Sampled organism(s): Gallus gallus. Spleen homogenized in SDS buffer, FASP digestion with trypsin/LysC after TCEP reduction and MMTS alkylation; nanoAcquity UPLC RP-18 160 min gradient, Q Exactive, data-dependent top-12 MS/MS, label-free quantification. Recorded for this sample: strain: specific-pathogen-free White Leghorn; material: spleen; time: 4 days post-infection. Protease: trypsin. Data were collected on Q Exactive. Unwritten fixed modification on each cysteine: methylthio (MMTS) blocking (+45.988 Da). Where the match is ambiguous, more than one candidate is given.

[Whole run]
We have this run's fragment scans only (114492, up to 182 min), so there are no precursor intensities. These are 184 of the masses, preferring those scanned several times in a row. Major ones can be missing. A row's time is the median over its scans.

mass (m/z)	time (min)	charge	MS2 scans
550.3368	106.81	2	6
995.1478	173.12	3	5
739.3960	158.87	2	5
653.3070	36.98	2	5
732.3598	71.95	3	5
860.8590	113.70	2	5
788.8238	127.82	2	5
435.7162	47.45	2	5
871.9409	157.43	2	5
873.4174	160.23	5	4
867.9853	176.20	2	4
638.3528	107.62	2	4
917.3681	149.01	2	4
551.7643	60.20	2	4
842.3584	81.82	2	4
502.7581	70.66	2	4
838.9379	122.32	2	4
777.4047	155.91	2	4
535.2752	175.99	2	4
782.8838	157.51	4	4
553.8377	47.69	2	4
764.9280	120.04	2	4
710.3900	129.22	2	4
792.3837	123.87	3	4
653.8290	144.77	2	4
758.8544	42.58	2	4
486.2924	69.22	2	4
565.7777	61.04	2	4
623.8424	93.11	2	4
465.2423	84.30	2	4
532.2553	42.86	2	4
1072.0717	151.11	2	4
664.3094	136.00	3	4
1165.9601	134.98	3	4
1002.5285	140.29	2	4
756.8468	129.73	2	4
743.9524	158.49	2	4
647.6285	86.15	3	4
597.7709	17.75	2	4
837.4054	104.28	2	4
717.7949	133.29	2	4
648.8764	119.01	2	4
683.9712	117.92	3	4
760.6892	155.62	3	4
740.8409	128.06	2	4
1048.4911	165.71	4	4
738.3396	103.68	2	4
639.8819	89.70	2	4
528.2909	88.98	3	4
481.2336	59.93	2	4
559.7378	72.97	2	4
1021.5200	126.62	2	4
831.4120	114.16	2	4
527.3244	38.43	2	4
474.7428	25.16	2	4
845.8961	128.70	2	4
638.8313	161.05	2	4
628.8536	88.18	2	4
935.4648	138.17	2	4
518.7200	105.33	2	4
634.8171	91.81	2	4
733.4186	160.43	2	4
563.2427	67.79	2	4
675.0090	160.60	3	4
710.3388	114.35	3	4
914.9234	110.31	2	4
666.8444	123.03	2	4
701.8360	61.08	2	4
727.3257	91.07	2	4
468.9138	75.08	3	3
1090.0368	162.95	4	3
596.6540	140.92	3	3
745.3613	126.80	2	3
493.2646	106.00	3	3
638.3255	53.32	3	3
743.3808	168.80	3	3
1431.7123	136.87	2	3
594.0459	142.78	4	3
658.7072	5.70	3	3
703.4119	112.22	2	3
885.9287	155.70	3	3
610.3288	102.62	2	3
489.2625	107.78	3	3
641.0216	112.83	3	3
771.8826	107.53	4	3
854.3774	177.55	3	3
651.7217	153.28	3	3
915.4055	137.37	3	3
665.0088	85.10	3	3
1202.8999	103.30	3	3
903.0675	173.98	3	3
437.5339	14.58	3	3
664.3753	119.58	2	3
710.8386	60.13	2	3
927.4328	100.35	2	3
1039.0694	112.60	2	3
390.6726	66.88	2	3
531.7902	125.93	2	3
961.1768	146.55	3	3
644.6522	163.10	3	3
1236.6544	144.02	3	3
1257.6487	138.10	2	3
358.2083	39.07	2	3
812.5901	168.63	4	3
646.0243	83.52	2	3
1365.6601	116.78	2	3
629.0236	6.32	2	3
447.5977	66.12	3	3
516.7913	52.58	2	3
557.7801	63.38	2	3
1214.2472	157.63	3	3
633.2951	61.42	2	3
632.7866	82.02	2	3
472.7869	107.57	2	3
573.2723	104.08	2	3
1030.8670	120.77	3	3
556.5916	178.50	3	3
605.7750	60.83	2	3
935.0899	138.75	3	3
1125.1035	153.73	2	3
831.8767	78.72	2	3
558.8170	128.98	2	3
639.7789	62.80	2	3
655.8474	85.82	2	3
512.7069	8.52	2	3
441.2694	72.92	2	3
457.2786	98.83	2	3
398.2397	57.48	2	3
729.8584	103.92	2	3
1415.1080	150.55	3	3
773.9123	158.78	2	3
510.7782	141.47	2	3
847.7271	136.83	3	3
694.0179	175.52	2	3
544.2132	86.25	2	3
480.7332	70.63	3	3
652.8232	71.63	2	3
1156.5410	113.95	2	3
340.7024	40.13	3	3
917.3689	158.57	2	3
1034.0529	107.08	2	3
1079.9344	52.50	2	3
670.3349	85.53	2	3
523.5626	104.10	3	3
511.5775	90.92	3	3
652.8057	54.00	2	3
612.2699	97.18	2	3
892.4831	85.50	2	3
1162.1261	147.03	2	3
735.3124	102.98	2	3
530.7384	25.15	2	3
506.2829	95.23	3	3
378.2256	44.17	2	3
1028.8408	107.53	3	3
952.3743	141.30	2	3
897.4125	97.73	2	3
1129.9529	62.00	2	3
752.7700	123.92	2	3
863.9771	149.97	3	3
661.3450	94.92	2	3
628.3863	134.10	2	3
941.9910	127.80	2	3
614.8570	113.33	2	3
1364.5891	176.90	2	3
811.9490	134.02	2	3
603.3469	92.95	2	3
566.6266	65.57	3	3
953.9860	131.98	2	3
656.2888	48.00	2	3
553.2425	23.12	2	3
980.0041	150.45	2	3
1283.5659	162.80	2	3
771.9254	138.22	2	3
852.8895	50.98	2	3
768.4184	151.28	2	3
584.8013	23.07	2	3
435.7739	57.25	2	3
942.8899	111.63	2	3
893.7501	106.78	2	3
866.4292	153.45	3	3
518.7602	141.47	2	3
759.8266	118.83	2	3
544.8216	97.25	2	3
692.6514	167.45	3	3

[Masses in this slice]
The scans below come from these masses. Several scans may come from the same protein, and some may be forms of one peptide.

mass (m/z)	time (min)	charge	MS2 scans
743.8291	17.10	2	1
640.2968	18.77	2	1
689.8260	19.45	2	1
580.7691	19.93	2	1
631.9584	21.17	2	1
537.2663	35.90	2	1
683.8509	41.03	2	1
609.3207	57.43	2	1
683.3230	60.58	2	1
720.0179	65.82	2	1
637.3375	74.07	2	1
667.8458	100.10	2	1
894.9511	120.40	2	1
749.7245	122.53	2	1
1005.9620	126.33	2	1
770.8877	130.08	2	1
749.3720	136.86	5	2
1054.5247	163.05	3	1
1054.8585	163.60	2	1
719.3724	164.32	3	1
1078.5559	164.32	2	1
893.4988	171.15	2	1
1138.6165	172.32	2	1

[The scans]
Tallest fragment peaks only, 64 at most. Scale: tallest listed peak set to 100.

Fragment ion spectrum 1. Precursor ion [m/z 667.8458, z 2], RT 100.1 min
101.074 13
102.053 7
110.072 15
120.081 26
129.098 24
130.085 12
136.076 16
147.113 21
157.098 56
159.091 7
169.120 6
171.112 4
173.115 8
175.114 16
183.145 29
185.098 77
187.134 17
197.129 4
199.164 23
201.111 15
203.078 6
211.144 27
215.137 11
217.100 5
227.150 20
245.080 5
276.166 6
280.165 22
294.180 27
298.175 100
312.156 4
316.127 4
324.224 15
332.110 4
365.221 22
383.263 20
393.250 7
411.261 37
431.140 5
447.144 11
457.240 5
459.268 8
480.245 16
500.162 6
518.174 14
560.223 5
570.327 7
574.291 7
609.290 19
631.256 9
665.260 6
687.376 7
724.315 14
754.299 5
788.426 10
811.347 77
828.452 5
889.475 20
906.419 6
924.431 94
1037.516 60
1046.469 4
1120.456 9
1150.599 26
Best match: SPLLISDEDAFK
Assignment confidence: 0.99
Source protein: Switch-associated protein 70 (SWAP70, Q5F4B2)
Explained peaks: {"298.175": "b3+", "924.431": "y8+", "811.347": "y7+", "1037.516": "y9+", "157.098": "a2+", "411.261": "b4+", "211.144": "int(PL)", "294.180": "y2+", "1150.599": "y10+", "120.081": "immonium F", "280.165": "b3-H2O+", "365.221": "y3+", "147.113": "y1+", "383.263": "a4+", "609.290": "y5+", "480.245": "y4+", "724.315": "y6+", "130.085": "y1-NH3+", "393.250": "b4-H2O+", "906.419": "y8-H2O+", "431.140": "int(DEDA)", "332.110": "int(SDE)"}

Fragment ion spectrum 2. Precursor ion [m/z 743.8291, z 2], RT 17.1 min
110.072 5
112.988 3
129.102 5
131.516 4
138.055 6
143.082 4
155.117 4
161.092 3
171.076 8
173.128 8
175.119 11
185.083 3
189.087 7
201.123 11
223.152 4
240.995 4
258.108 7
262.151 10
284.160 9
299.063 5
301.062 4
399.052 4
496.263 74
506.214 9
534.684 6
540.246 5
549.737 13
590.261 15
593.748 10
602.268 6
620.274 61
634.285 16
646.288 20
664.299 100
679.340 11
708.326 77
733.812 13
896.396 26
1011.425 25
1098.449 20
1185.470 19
Best match: LSTSSN[Deamidated]GGGNDPHSR
Assignment confidence: 0.99
Source protein: Neurabin-1 (PPP1R19L, A0A8V0ZMJ8)
Explained peaks: {"496.263": "y4+", "896.396": "y9+", "1011.425": "y10+", "1098.449": "y11+", "549.737": "y11++", "175.119": "y1+", "201.123": "b2+", "262.151": "y2+", "284.160": "b3-H2O+", "506.214": "y10++", "173.128": "a2+", "110.072": "immonium H"}

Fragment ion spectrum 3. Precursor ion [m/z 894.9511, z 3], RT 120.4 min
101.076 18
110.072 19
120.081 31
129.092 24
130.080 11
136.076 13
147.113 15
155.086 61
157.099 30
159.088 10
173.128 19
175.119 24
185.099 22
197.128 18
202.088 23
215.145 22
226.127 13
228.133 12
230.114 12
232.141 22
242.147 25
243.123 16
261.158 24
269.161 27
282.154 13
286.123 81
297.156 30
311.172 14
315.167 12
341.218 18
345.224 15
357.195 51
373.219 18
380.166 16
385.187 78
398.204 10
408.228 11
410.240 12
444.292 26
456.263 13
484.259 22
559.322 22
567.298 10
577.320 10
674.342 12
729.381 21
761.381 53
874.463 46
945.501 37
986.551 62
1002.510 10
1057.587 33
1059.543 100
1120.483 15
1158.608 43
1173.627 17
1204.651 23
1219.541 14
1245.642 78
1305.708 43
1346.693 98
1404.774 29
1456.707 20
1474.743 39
Best match: unknown

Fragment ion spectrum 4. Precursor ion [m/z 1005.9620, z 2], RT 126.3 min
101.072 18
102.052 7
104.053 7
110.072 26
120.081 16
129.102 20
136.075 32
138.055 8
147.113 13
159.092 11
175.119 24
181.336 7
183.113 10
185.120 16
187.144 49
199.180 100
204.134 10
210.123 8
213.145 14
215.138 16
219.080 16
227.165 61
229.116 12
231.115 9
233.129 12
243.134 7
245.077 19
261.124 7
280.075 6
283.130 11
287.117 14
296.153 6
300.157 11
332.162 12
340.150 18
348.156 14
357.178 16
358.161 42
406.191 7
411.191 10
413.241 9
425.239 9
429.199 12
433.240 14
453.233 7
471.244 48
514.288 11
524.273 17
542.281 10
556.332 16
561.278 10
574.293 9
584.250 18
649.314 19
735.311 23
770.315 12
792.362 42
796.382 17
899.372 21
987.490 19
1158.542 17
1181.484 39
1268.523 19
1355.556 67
Best match: EDLLADQLHHECLSWR
Assignment confidence: 0.50
Competing matches: none of these [0.50]
Source protein: Ras-related C3 botulinum toxin substrate 3 (rho family, small GTP binding protein Rac3) (RAC3, A0A8V1AMC2), if the peptide is right
Explained peaks: {"471.244": "b4+", "358.161": "b3+", "110.072": "immonium H", "175.119": "y1+", "245.077": "b2+", "340.150": "b3-H2O+", "101.072": "immonium Q", "524.273": "b5-H2O+", "357.178": "int(DQL)", "300.157": "int(LAD)", "159.092": "immonium W", "514.288": "a5+", "542.281": "b5+", "413.241": "int(DLLA)", "453.233": "b4-H2O+"}

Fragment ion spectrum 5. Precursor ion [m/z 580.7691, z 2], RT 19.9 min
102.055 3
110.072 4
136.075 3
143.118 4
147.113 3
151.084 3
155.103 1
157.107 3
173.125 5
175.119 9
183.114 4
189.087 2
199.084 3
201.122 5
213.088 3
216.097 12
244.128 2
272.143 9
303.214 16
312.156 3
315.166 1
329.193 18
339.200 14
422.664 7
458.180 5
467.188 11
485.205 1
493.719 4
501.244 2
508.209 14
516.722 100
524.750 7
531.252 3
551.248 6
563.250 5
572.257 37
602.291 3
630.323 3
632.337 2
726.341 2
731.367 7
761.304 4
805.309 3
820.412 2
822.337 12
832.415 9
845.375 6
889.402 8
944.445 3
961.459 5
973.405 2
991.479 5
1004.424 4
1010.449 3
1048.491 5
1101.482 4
Best match: TNVDQTGDPGR with an M+1 precursor
Assignment confidence: 0.75
Competing matches: none of these [0.25]
Source protein: Terminal uridylyl transferase 4 (ZCCHC11, A0A8V1A0M0), if the peptide is right
Explained peaks: {"329.193": "y3+", "216.097": "b2+", "175.119": "y1+", "845.375": "y8+", "944.445": "y9+", "602.291": "y6+", "157.107": "y1-H2O+", "501.244": "y5+", "315.166": "b3+"}

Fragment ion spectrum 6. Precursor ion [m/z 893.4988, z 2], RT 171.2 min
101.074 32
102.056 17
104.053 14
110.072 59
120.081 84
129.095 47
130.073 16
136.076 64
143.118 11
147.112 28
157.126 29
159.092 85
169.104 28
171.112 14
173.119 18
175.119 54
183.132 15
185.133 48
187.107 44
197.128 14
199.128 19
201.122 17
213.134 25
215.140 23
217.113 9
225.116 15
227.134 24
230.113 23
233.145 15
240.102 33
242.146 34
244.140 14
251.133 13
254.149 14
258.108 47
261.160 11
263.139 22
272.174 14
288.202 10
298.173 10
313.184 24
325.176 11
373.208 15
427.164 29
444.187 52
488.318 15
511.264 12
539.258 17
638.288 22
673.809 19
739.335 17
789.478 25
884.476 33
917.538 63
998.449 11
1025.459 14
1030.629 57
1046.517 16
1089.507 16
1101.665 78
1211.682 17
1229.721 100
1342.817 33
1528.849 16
Best match: QEWIQAIQTTVSLLR
Assignment confidence: 0.99
Source protein: Switch-associated protein 70 (SWAP70, Q5F4B2)
Explained peaks: {"1229.721": "y11+", "159.092": "immonium W", "1101.665": "y10+", "917.538": "y8+", "1030.629": "y9+", "175.119": "y1+", "444.187": "b3+", "258.108": "b2+", "187.107": "int(VS)", "1342.817": "y12+", "427.164": "b3-NH3+", "789.478": "y7+", "230.113": "a2+", "201.122": "int(TV)", "539.258": "b4-H2O+", "102.056": "immonium E", "739.335": "b6-NH3+", "488.318": "y4+", "288.202": "y2+"}

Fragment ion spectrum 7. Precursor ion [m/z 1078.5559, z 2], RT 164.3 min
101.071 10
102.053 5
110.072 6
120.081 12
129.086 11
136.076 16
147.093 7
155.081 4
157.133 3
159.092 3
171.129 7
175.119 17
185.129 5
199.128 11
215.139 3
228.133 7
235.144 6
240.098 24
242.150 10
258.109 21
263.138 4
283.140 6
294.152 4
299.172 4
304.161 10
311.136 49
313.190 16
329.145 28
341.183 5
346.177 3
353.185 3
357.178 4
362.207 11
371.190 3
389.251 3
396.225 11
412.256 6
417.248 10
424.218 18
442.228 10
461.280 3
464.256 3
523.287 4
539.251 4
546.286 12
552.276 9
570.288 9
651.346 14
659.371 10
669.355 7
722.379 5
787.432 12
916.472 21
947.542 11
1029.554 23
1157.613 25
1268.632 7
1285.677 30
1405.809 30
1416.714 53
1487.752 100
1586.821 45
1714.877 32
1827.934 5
Best match: EQALQVAMQQLEQLELER
Assignment confidence: 0.99
Source protein: Switch-associated protein 70 (SWAP70, Q5F4B2)
Explained peaks: {"1487.752": "y12+", "1416.714": "y11+", "311.136": "b3-H2O+", "1586.821": "y13+", "1714.877": "y14+", "1285.677": "y10+", "329.145": "b3+", "1157.613": "y9+", "240.098": "b2-H2O+", "1029.554": "y8+", "916.472": "y7+", "258.109": "b2+", "424.218": "b4-H2O+", "175.119": "y1+", "651.346": "b6-H2O+", "546.286": "y4+", "787.432": "y6+", "417.248": "y3+", "304.161": "y2+", "659.371": "y5+", "442.228": "b4+", "242.150": "int(LQ)", "101.071": "immonium Q", "552.276": "b5-H2O+", "570.288": "b5+", "669.355": "b6+", "228.133": "int(QV)", "412.256": "int(ALQV)", "185.129": "int(AL)", "722.379": "b7-H2O+", "299.172": "int(QVA)", "157.133": "int(AL-CO)", "371.190": "int(QLE)"}

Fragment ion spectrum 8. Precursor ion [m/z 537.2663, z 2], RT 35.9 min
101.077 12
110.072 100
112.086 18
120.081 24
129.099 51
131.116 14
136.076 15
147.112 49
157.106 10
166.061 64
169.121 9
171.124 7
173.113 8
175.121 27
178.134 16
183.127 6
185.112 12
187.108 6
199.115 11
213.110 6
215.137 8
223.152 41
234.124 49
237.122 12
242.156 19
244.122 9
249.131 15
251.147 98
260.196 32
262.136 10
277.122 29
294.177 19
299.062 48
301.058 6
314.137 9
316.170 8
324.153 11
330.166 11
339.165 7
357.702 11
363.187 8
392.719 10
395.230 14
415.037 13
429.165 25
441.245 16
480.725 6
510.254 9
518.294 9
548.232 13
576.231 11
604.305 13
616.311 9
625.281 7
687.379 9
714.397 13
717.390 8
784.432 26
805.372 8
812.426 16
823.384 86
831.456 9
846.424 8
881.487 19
Best match: LHPTDDFTK
Assignment confidence: 0.99
Source protein: Phenazine biosynthesis like protein domain containing (PBLD, A0A8V0ZSL1)
Explained peaks: {"110.072": "immonium H", "251.147": "b2+", "823.384": "y7+", "147.112": "y1+", "223.152": "a2+", "120.081": "immonium F", "395.230": "y3+", "576.231": "int(PTDDF)", "510.254": "y4+", "805.372": "y7-H2O+", "625.281": "y5+", "480.725": "y8++"}

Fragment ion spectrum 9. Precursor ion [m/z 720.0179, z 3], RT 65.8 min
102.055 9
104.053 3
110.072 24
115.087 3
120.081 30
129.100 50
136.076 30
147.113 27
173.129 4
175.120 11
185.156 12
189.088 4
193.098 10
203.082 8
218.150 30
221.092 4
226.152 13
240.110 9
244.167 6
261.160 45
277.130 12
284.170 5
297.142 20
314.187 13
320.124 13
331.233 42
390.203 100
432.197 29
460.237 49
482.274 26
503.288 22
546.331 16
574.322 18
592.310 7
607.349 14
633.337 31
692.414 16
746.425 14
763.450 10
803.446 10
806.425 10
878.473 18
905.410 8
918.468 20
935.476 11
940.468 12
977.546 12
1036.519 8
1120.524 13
Best match: RLESFLGDSDTEDSKEISK with an M+2 precursor
Assignment confidence: 0.99
Source protein: Neurabin-1 (PPP1R19L, A0A8V0ZMJ8)
Explained peaks: {"633.337": "b5+", "120.081": "immonium F", "147.113": "y1+", "918.468": "b8+", "746.425": "b6+", "1120.524": "b10+", "935.476": "y8+", "806.425": "y7+", "803.446": "b7+", "102.055": "immonium E", "1036.519": "y9+", "905.410": "b16++"}

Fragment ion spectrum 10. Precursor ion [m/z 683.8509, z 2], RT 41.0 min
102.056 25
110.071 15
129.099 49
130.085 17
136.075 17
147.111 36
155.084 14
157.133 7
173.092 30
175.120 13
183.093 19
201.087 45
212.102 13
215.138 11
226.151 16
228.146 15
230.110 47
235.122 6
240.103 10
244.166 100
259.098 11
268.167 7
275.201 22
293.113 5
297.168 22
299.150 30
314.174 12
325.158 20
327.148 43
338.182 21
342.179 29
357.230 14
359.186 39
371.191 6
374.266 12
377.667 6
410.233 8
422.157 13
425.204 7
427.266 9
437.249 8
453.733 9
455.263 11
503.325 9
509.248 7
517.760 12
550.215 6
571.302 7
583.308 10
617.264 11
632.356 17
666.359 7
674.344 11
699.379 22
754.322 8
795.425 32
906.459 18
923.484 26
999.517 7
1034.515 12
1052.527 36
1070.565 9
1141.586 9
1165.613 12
Best match: EALEQYEEVKK with an M+1 precursor
Assignment confidence: 0.99
Source protein: Switch-associated protein 70 (SWAP70, Q5F4B2)
Explained peaks: {"201.087": "b2+", "1052.527": "y8+", "147.111": "y1+", "795.425": "y6+", "173.092": "a2+", "923.484": "y7+", "102.056": "a1+", "906.459": "y7-NH3+", "632.356": "y5+", "136.075": "immonium Y", "130.085": "y1-NH3+", "422.157": "int(YEE)", "1034.515": "y8-H2O+", "314.174": "b3+", "517.760": "y8-H2O++", "1165.613": "y9+", "674.344": "precursor-H2O++", "583.308": "y9++", "503.325": "y4+", "453.733": "y7-NH3++", "425.204": "b4-H2O+", "550.215": "int(EQYE)", "371.191": "int(LEQ)"}

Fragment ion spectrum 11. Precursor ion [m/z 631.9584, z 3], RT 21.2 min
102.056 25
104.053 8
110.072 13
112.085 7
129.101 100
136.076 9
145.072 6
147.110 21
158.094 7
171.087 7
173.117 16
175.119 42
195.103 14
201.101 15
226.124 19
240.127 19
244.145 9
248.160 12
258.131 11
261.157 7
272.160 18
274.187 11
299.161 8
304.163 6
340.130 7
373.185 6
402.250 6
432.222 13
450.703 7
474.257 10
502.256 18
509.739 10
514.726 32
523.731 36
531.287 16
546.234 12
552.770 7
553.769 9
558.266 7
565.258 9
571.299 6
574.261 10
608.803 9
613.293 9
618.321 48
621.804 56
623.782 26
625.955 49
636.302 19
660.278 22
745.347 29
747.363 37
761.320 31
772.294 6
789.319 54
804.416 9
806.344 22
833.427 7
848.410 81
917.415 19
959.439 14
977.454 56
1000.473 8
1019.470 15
Best match: MREENEKETESVQER
Assignment confidence: 0.99
Source protein: Neurabin-1 (PPP1R19L, A0A8V0ZMJ8)
Explained peaks: {"848.410": "y7+", "977.454": "y8+", "789.319": "b6+", "625.955": "precursor-H2O+++", "618.321": "y5+", "175.119": "y1+", "747.363": "y6+", "523.731": "b8++", "514.726": "b8-H2O++", "761.320": "a6+", "102.056": "immonium E", "660.278": "b5+", "917.415": "b7+", "531.287": "y4+", "959.439": "y8-H2O+", "432.222": "y3+", "546.234": "b4+", "574.261": "b9++", "104.053": "immonium M", "450.703": "b7-NH3++", "158.094": "y1-NH3+", "772.294": "b6-NH3+", "304.163": "y2+"}

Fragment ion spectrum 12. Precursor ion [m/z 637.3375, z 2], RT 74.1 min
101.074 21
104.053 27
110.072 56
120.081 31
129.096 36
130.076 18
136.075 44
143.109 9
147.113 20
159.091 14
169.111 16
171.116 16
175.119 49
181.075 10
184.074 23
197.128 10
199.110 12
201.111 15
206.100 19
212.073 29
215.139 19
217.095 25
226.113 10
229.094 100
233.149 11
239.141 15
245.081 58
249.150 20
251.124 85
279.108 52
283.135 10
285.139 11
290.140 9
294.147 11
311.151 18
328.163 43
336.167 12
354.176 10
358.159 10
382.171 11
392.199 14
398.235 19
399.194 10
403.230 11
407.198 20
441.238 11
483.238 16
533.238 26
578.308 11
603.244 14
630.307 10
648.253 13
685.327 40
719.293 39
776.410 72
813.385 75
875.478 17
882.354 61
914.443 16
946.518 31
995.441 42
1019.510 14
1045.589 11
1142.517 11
Best match: NNVAVPTHFFK
Assignment confidence: 0.99
Source protein: Endonuclease (ENDOG, A0A8V1A9K2)
Explained peaks: {"229.094": "b2+", "776.410": "y6+", "110.072": "immonium H", "328.163": "b3+", "120.081": "immonium F", "946.518": "y8+", "147.113": "y1+", "875.478": "y7+", "483.238": "int(PTHF)", "336.167": "int(PTH)", "578.308": "y4+", "382.171": "b4-NH3+", "1045.589": "y9+", "399.194": "b4+", "630.307": "int(PTHFF)"}
Likely interfering peptide: MFLYADNEDR, 2+, precursor 637.28. Ions: y1+ 175.119, b3+ 392.199, y6+ 719.293, y7+ 882.354, y8+ 995.441, y9+ 1142.517

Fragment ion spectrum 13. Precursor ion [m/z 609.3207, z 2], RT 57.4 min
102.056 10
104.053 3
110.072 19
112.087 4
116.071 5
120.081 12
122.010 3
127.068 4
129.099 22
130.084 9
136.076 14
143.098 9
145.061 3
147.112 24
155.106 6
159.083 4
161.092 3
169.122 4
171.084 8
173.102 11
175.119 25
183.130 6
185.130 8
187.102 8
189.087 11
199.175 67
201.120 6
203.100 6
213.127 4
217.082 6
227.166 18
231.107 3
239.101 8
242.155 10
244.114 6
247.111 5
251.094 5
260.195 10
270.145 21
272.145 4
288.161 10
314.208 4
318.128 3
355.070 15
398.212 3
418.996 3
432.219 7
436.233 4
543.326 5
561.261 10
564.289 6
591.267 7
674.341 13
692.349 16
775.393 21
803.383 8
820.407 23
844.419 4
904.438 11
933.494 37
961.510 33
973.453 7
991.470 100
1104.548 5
Best match: LISETLEQER
Assignment confidence: 0.99
Source protein: Neurabin-1 (PPP1R19L, A0A8V0ZMJ8)
Explained peaks: {"991.470": "y8+", "175.119": "y1+", "775.393": "y6+", "674.341": "y5+", "904.438": "y7+", "102.056": "immonium E", "561.261": "y4+", "432.219": "y3+", "973.453": "y8-H2O+", "1104.548": "y9+", "112.087": "immonium R-NH3", "314.208": "b3+", "318.128": "int(SET)"}

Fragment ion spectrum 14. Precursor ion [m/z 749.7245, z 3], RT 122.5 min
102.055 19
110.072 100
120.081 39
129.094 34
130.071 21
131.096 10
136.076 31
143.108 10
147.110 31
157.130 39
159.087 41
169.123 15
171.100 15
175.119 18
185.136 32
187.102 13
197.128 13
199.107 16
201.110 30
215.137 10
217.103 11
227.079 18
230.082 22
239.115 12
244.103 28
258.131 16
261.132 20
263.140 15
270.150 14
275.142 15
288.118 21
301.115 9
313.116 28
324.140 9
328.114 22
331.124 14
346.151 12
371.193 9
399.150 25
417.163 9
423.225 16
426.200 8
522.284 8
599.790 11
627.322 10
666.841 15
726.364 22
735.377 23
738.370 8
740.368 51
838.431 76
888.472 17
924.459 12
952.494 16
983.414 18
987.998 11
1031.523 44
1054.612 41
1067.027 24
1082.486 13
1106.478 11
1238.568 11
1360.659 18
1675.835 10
Best match: IASAEVPVIDRDELSEVFEK with an M+1 precursor
Assignment confidence: 0.90
Source protein: Neurabin-1 (PPP1R19L, A0A8V0ZMJ8)
Explained peaks: {"838.431": "y14++", "740.368": "y12++", "1031.523": "y18++", "120.081": "immonium F", "1067.027": "y19++", "288.118": "int(SAE)", "102.055": "immonium E", "952.494": "y16++", "423.225": "y3+", "987.998": "y17++", "1675.835": "y14+", "522.284": "y4+", "738.370": "y6+"}

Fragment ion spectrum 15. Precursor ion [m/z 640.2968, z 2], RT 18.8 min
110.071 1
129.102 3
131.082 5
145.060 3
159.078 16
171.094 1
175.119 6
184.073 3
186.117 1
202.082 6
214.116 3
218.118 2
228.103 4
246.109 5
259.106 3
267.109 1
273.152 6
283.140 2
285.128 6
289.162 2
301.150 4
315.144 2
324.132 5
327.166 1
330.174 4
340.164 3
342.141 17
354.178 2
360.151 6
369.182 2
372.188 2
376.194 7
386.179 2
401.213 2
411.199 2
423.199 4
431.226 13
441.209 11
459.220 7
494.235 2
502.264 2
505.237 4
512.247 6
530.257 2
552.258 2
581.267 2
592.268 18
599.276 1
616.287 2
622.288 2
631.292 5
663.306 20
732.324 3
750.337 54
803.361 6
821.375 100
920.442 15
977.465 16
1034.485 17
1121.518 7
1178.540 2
Best match: TGSGGVASASESNR
Assignment confidence: 0.99
Source protein: Splicing factor 3A subunit 2 (SF3A2, Q66VY4)
Explained peaks: {"821.375": "y8+", "750.337": "y7+", "663.306": "y6+", "592.268": "y5+", "342.141": "b5-H2O+", "1034.485": "y11+", "159.078": "b2+", "977.465": "y10+", "920.442": "y9+", "431.226": "a6+", "441.209": "b6-H2O+", "459.220": "b6+", "376.194": "y3+", "1121.518": "y12+", "803.361": "y8-H2O+", "360.151": "b5+", "512.247": "b7-H2O+", "175.119": "y1+", "202.082": "int(SN)", "246.109": "b3+", "131.082": "a2+", "631.292": "precursor-H2O++", "505.237": "y4+", "301.150": "int(SGGV)", "145.060": "int(GS)", "732.324": "y7-H2O+", "259.106": "int(GSGG)", "184.073": "int(SN-H2O)", "502.264": "a7+", "530.257": "b7+", "1178.540": "y13+", "552.258": "y12-H2O++", "289.162": "y2+", "599.276": "b8-H2O+"}

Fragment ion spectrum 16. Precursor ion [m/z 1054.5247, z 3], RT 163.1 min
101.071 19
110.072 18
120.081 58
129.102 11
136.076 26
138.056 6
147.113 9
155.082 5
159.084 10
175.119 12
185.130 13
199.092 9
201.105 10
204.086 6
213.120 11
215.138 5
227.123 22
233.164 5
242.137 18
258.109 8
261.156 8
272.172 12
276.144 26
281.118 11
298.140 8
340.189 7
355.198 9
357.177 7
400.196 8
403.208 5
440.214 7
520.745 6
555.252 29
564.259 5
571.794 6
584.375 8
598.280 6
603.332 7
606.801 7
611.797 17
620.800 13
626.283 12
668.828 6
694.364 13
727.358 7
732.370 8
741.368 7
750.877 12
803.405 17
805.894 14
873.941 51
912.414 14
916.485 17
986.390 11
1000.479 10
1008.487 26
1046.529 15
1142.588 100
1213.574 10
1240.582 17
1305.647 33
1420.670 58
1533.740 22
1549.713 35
Best match: QRDPETGQQSLLFQIDYPEIAESIMPR
Assignment confidence: 0.99
Source protein: Splicing factor 3A subunit 2 (SF3A2, Q66VY4)
Explained peaks: {"1142.588": "y10+", "1420.670": "y12+", "120.081": "immonium F", "1305.647": "y11+", "555.252": "b10-H2O++", "136.076": "immonium Y", "1533.740": "y13+", "101.071": "a1+", "611.797": "b11-H2O++", "1240.582": "b11+", "916.485": "y8+", "803.405": "y7+", "805.894": "b14-H2O++", "912.414": "b8+", "620.800": "b11++", "185.130": "int(IA)", "626.283": "b5+", "175.119": "y1+", "750.877": "b13++", "272.172": "y2+", "732.370": "y6+", "400.196": "b3+", "357.177": "int(QID)", "603.332": "y5+", "571.794": "y10++", "668.828": "b12-NH3++", "520.745": "b9++", "403.208": "y3+", "564.259": "b10++"}

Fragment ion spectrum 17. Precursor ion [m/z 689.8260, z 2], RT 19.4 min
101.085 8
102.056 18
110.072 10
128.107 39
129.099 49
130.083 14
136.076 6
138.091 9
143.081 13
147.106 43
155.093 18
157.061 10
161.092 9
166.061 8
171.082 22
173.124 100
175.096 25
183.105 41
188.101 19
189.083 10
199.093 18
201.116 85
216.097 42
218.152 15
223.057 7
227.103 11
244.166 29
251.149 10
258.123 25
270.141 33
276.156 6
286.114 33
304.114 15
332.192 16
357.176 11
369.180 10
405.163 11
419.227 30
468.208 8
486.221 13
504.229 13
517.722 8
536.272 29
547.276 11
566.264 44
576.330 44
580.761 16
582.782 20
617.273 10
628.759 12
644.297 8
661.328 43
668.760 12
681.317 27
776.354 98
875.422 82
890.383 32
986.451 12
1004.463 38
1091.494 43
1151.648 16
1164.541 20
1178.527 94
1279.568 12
Best match: VTSSEVDNQSNAK
Assignment confidence: 0.99
Source protein: Terminal uridylyl transferase 4 (ZCCHC11, A0A8V1A0M0)
Explained peaks: {"776.354": "y7+", "1178.527": "y11+", "875.422": "y8+", "1091.494": "y10+", "661.328": "y6+", "1004.463": "y9+", "270.141": "b3-H2O+", "419.227": "y4+", "681.317": "precursor-NH3++", "102.056": "immonium E", "580.761": "y11-H2O++", "332.192": "y3+", "218.152": "y2+", "304.114": "int(SSE)", "504.229": "b5+", "486.221": "b5-H2O+", "986.451": "y9-H2O+", "1279.568": "y12+", "357.176": "b4-H2O+", "547.276": "y5+", "405.163": "int(TSSE)", "644.297": "y6-NH3+"}

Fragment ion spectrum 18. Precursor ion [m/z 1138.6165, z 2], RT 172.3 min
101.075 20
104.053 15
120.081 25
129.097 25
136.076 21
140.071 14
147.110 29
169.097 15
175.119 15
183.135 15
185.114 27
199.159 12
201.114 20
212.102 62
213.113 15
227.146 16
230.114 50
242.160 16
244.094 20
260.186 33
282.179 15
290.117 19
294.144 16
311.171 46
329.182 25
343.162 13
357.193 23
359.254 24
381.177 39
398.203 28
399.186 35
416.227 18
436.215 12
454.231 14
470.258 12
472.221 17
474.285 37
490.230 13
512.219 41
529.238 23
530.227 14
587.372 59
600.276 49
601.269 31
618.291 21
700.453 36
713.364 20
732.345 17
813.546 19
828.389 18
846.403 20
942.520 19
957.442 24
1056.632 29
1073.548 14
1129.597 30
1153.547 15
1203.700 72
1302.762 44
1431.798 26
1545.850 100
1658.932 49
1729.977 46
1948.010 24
Best match: QTVSMAINEVFNELILDVLK
Assignment confidence: 0.99
Source protein: Switch-associated protein 70 (SWAP70, Q5F4B2)
Explained peaks: {"1545.850": "y13+", "1203.700": "y10+", "212.102": "b2-H2O+", "587.372": "y5+", "230.114": "b2+", "1658.932": "y14+", "600.276": "b6-H2O+", "1729.977": "y15+", "311.171": "b3-H2O+", "1302.762": "y11+", "474.285": "y4+", "700.453": "y6+", "399.186": "b4-NH3+", "601.269": "b6-NH3+", "1129.597": "precursor-H2O++", "1056.632": "y9+", "147.110": "y1+", "398.203": "b4-H2O+", "1431.798": "y12+", "329.182": "b3+", "120.081": "immonium F", "957.442": "b9-NH3+", "1948.010": "y17+", "529.238": "b5-H2O+", "618.291": "b6+", "713.364": "b7-H2O+", "244.094": "int(NE)", "813.546": "y7+", "290.117": "int(SMA)", "828.389": "b8-NH3+", "104.053": "immonium M", "530.227": "b5-NH3+", "1073.548": "b10+", "343.162": "int(NEV)", "490.230": "int(NEVF)", "470.258": "int(NELI)"}

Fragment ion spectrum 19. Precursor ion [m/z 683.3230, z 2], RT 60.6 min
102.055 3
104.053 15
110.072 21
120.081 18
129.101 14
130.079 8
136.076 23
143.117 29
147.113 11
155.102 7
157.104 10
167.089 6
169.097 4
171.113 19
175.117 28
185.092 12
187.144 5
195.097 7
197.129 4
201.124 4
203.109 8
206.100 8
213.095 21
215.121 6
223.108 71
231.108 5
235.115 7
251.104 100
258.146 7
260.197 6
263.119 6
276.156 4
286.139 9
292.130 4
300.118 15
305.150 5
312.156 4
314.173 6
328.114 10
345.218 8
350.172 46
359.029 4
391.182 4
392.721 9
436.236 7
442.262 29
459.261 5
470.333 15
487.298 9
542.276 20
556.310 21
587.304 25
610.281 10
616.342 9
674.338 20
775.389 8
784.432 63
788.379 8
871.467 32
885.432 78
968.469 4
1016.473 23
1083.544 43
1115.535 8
Best match: SYVMPNSPVDEK
Assignment confidence: 0.99
Source protein: Endonuclease (ENDOG, A0A8V1A9K2)
Explained peaks: {"251.104": "b2+", "885.432": "y8+", "223.108": "a2+", "350.172": "b3+", "587.304": "y5+", "1016.473": "y9+", "136.076": "immonium Y", "674.338": "y6+", "104.053": "immonium M", "129.101": "y1-H2O+", "185.092": "int(SP)", "147.113": "y1+", "610.281": "int(PNSPVD)", "788.379": "y7+", "1115.535": "y10+", "258.146": "y2-H2O+", "276.156": "y2+", "312.156": "int(PVD)", "197.129": "int(PV)", "391.182": "y3+", "102.055": "immonium E"}

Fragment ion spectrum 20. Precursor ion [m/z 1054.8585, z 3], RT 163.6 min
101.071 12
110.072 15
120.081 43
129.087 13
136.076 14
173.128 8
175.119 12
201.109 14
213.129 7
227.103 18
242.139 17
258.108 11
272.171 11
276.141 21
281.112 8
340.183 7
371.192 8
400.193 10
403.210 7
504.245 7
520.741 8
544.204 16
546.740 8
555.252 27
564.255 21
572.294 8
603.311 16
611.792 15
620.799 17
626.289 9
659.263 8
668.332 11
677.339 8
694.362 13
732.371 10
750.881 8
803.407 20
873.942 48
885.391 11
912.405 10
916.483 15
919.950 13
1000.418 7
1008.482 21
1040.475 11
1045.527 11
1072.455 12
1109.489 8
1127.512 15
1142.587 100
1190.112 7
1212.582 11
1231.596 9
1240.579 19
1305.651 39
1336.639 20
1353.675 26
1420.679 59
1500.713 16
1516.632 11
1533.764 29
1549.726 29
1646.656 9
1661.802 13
Best match: QRDPETGQQSLLFQIDYPEIAESIMPR with an M+1 precursor
Assignment confidence: 0.99
Source protein: Splicing factor 3A subunit 2 (SF3A2, Q66VY4)
Explained peaks: {"1142.587": "y10+", "1420.679": "y12+", "120.081": "immonium F", "1305.651": "y11+", "1533.764": "y13+", "555.252": "b10-H2O++", "1353.675": "b12+", "564.255": "b10++", "1336.639": "b12-NH3+", "803.407": "y7+", "1240.579": "b11+", "227.103": "int(PE)", "620.799": "b11++", "611.792": "b11-H2O++", "1127.512": "b10+", "916.483": "y8+", "136.076": "immonium Y", "919.950": "b16-H2O++", "1661.802": "y14+", "175.119": "y1+", "101.071": "a1+", "668.332": "b12-H2O++", "1045.527": "y9+", "1040.475": "b9+", "272.171": "y2+", "912.405": "b8+", "732.371": "y6+", "400.193": "b3+", "626.289": "b5+", "520.741": "b9++", "677.339": "b12++", "1109.489": "b10-H2O+", "750.881": "b13++", "340.183": "int(PEI)", "403.210": "y3+", "504.245": "int(FQID)"}

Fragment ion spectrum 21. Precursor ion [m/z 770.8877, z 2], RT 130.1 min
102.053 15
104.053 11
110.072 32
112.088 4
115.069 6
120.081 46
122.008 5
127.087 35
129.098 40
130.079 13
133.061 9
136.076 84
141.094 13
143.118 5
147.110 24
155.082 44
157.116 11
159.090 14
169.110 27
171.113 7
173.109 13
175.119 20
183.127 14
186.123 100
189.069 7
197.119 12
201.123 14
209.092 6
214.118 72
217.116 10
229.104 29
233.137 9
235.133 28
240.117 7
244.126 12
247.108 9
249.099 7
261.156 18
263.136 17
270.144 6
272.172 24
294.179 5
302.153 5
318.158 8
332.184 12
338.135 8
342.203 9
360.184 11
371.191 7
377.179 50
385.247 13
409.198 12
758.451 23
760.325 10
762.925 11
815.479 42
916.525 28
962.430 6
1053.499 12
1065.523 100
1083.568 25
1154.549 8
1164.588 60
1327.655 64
Best match: NVYVCTGPLYLPR
Assignment confidence: 0.99
Source protein: Endonuclease (ENDOG, A0A8V1A9K2)
Explained peaks: {"1065.523": "y9+", "186.123": "a2+", "136.076": "immonium Y", "214.118": "b2+", "1327.655": "y11+", "1164.588": "y10+", "377.179": "b3+", "155.082": "int(GP)", "815.479": "y7+", "127.087": "int(GP-CO)", "916.525": "y8+", "272.172": "y2+", "758.451": "y6+", "175.119": "y1+", "112.088": "immonium R-NH3"}

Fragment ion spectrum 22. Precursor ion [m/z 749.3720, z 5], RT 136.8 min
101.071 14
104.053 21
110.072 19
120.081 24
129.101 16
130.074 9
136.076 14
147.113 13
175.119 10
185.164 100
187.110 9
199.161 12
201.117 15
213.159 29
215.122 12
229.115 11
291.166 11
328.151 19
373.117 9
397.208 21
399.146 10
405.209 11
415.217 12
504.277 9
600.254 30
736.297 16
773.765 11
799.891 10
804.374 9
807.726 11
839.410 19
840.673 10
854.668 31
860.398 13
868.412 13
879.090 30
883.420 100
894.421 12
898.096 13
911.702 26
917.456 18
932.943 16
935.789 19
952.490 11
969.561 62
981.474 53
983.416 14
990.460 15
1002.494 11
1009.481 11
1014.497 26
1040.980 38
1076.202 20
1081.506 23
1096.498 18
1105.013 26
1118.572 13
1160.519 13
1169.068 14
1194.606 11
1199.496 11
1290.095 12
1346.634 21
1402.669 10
Best match: VLDGMSVVHLIELQQTDEHDRPLHDCVIVNSGK
Assignment confidence: 0.98
Source protein: Peptidyl-prolyl cis-trans isomerase (PPIC, A0A8V0XA12)
Explained peaks: {"185.164": "a2+", "981.474": "y25+++", "1040.980": "y18++", "213.159": "b2+", "1105.013": "y19++", "1014.497": "y26+++", "1346.634": "y23++", "104.053": "immonium M", "935.789": "y24+++", "110.072": "immonium H", "1096.498": "y19-NH3++", "932.943": "y16++", "129.101": "y1-H2O+", "990.460": "y17++", "101.071": "immonium Q", "868.412": "y15++", "860.398": "y22+++", "898.096": "y23+++", "1160.519": "y20-NH3++", "147.113": "y1+", "1290.095": "y22++", "291.166": "y3+", "405.209": "y4+", "799.891": "y14++", "504.277": "y5+", "187.110": "y2-NH3+"}

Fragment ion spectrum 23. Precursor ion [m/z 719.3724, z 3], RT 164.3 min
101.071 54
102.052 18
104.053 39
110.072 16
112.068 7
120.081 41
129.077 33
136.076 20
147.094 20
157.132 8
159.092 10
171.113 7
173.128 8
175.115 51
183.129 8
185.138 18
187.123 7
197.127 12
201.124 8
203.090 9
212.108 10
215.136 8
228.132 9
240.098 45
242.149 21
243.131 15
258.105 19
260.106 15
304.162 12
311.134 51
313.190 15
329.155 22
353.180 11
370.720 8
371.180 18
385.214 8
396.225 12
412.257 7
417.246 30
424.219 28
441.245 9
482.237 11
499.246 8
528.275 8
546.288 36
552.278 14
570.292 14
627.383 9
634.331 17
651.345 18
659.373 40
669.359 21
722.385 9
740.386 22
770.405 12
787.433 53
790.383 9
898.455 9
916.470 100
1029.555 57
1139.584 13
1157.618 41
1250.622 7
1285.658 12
The same neutral mass as scan 7, at another charge and at about the same time. The peaks in common include scan 7's y3+, y4+, y5+, y6+, y7+, y8+, y9+ and y10+.
Best match: EQALQVAMQQLEQLELER
Assignment confidence: 0.99
Source protein: Switch-associated protein 70 (SWAP70, Q5F4B2)
Explained peaks: {"916.470": "y7+", "1029.555": "y8+", "101.071": "immonium Q", "787.433": "y6+", "311.134": "b3-H2O+", "240.098": "b2-H2O+", "1157.618": "y9+", "659.373": "y5+", "104.053": "immonium M", "546.288": "y4+", "417.246": "y3+", "424.219": "b4-H2O+", "740.386": "b7+", "669.359": "b6+", "242.149": "int(LQ)", "258.105": "b2+", "651.345": "b6-H2O+", "634.331": "y10-H2O++", "260.106": "int(MQ)", "552.278": "b5-H2O+", "570.292": "b5+", "1285.658": "y10+", "304.162": "y2+", "770.405": "y6-NH3+", "722.385": "b7-H2O+", "441.245": "int(QALQ)", "898.455": "y7-H2O+", "385.214": "y6-H2O++", "528.275": "y4-H2O+", "412.257": "int(ALQV)", "171.113": "int(VA)"}

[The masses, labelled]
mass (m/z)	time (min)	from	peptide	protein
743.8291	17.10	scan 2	LSTSSN[Deamidated]GGGNDPHSR	PPP1R19L
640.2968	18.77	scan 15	TGSGGVASASESNR	SF3A2
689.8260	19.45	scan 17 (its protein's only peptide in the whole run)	VTSSEVDNQSNAK	ZCCHC11 (rests on one peptide)
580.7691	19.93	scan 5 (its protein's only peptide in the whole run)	TNVDQTGDPGR with an M+1 precursor (uncertain)	ZCCHC11, if the peptide is right (rests on one peptide)
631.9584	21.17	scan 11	MREENEKETESVQER	PPP1R19L
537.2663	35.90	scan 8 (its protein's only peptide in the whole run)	LHPTDDFTK	PBLD (rests on one peptide)
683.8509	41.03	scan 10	EALEQYEEVKK with an M+1 precursor	SWAP70
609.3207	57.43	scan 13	LISETLEQER	PPP1R19L
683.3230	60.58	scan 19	SYVMPNSPVDEK	ENDOG
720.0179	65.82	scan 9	RLESFLGDSDTEDSKEISK with an M+2 precursor	PPP1R19L
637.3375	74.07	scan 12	NNVAVPTHFFK	ENDOG
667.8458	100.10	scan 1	SPLLISDEDAFK	SWAP70
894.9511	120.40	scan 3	unassigned	-
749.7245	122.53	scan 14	IASAEVPVIDRDELSEVFEK with an M+1 precursor	PPP1R19L
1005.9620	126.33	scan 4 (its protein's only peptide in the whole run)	EDLLADQLHHECLSWR (uncertain)	RAC3, if the peptide is right (rests on one peptide)
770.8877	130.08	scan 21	NVYVCTGPLYLPR	ENDOG
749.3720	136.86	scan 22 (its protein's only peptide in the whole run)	VLDGMSVVHLIELQQTDEHDRPLHDCVIVNSGK	PPIC (rests on one peptide)
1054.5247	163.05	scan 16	QRDPETGQQSLLFQIDYPEIAESIMPR	SF3A2
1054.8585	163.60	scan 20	QRDPETGQQSLLFQIDYPEIAESIMPR with an M+1 precursor	SF3A2
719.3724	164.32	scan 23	EQALQVAMQQLEQLELER	SWAP70
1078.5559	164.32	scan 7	EQALQVAMQQLEQLELER	SWAP70
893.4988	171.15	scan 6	QEWIQAIQTTVSLLR	SWAP70
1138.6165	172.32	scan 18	QTVSMAINEVFNELILDVLK	SWAP70

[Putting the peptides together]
- Scans 1, 6, 7, 10, 18 and 23: 5 peptides of Switch-associated protein 70 (SWAP70, Q5F4B2). These scans cover residues 106-117, 194-213, 295-309, 493-510 and 512-522 of its 586 residues.
- Scans 2, 9, 11, 13 and 14: 5 peptides of Neurabin-1 (PPP1R19L, A0A8V0ZMJ8). These scans cover residues 52-66, 264-282, 310-329, 667-676 and 905-919 of its 1364 residues.
- Scans 12, 19 and 21: 3 peptides of Endonuclease (ENDOG, A0A8V1A9K2). These scans cover residues 195-207, 224-234 and 249-260 of its 301 residues.
- Scans 15, 16 and 20: 2 peptides of Splicing factor 3A subunit 2 (SF3A2, Q66VY4). These scans cover residues 11-24 and 122-148 of its 315 residues.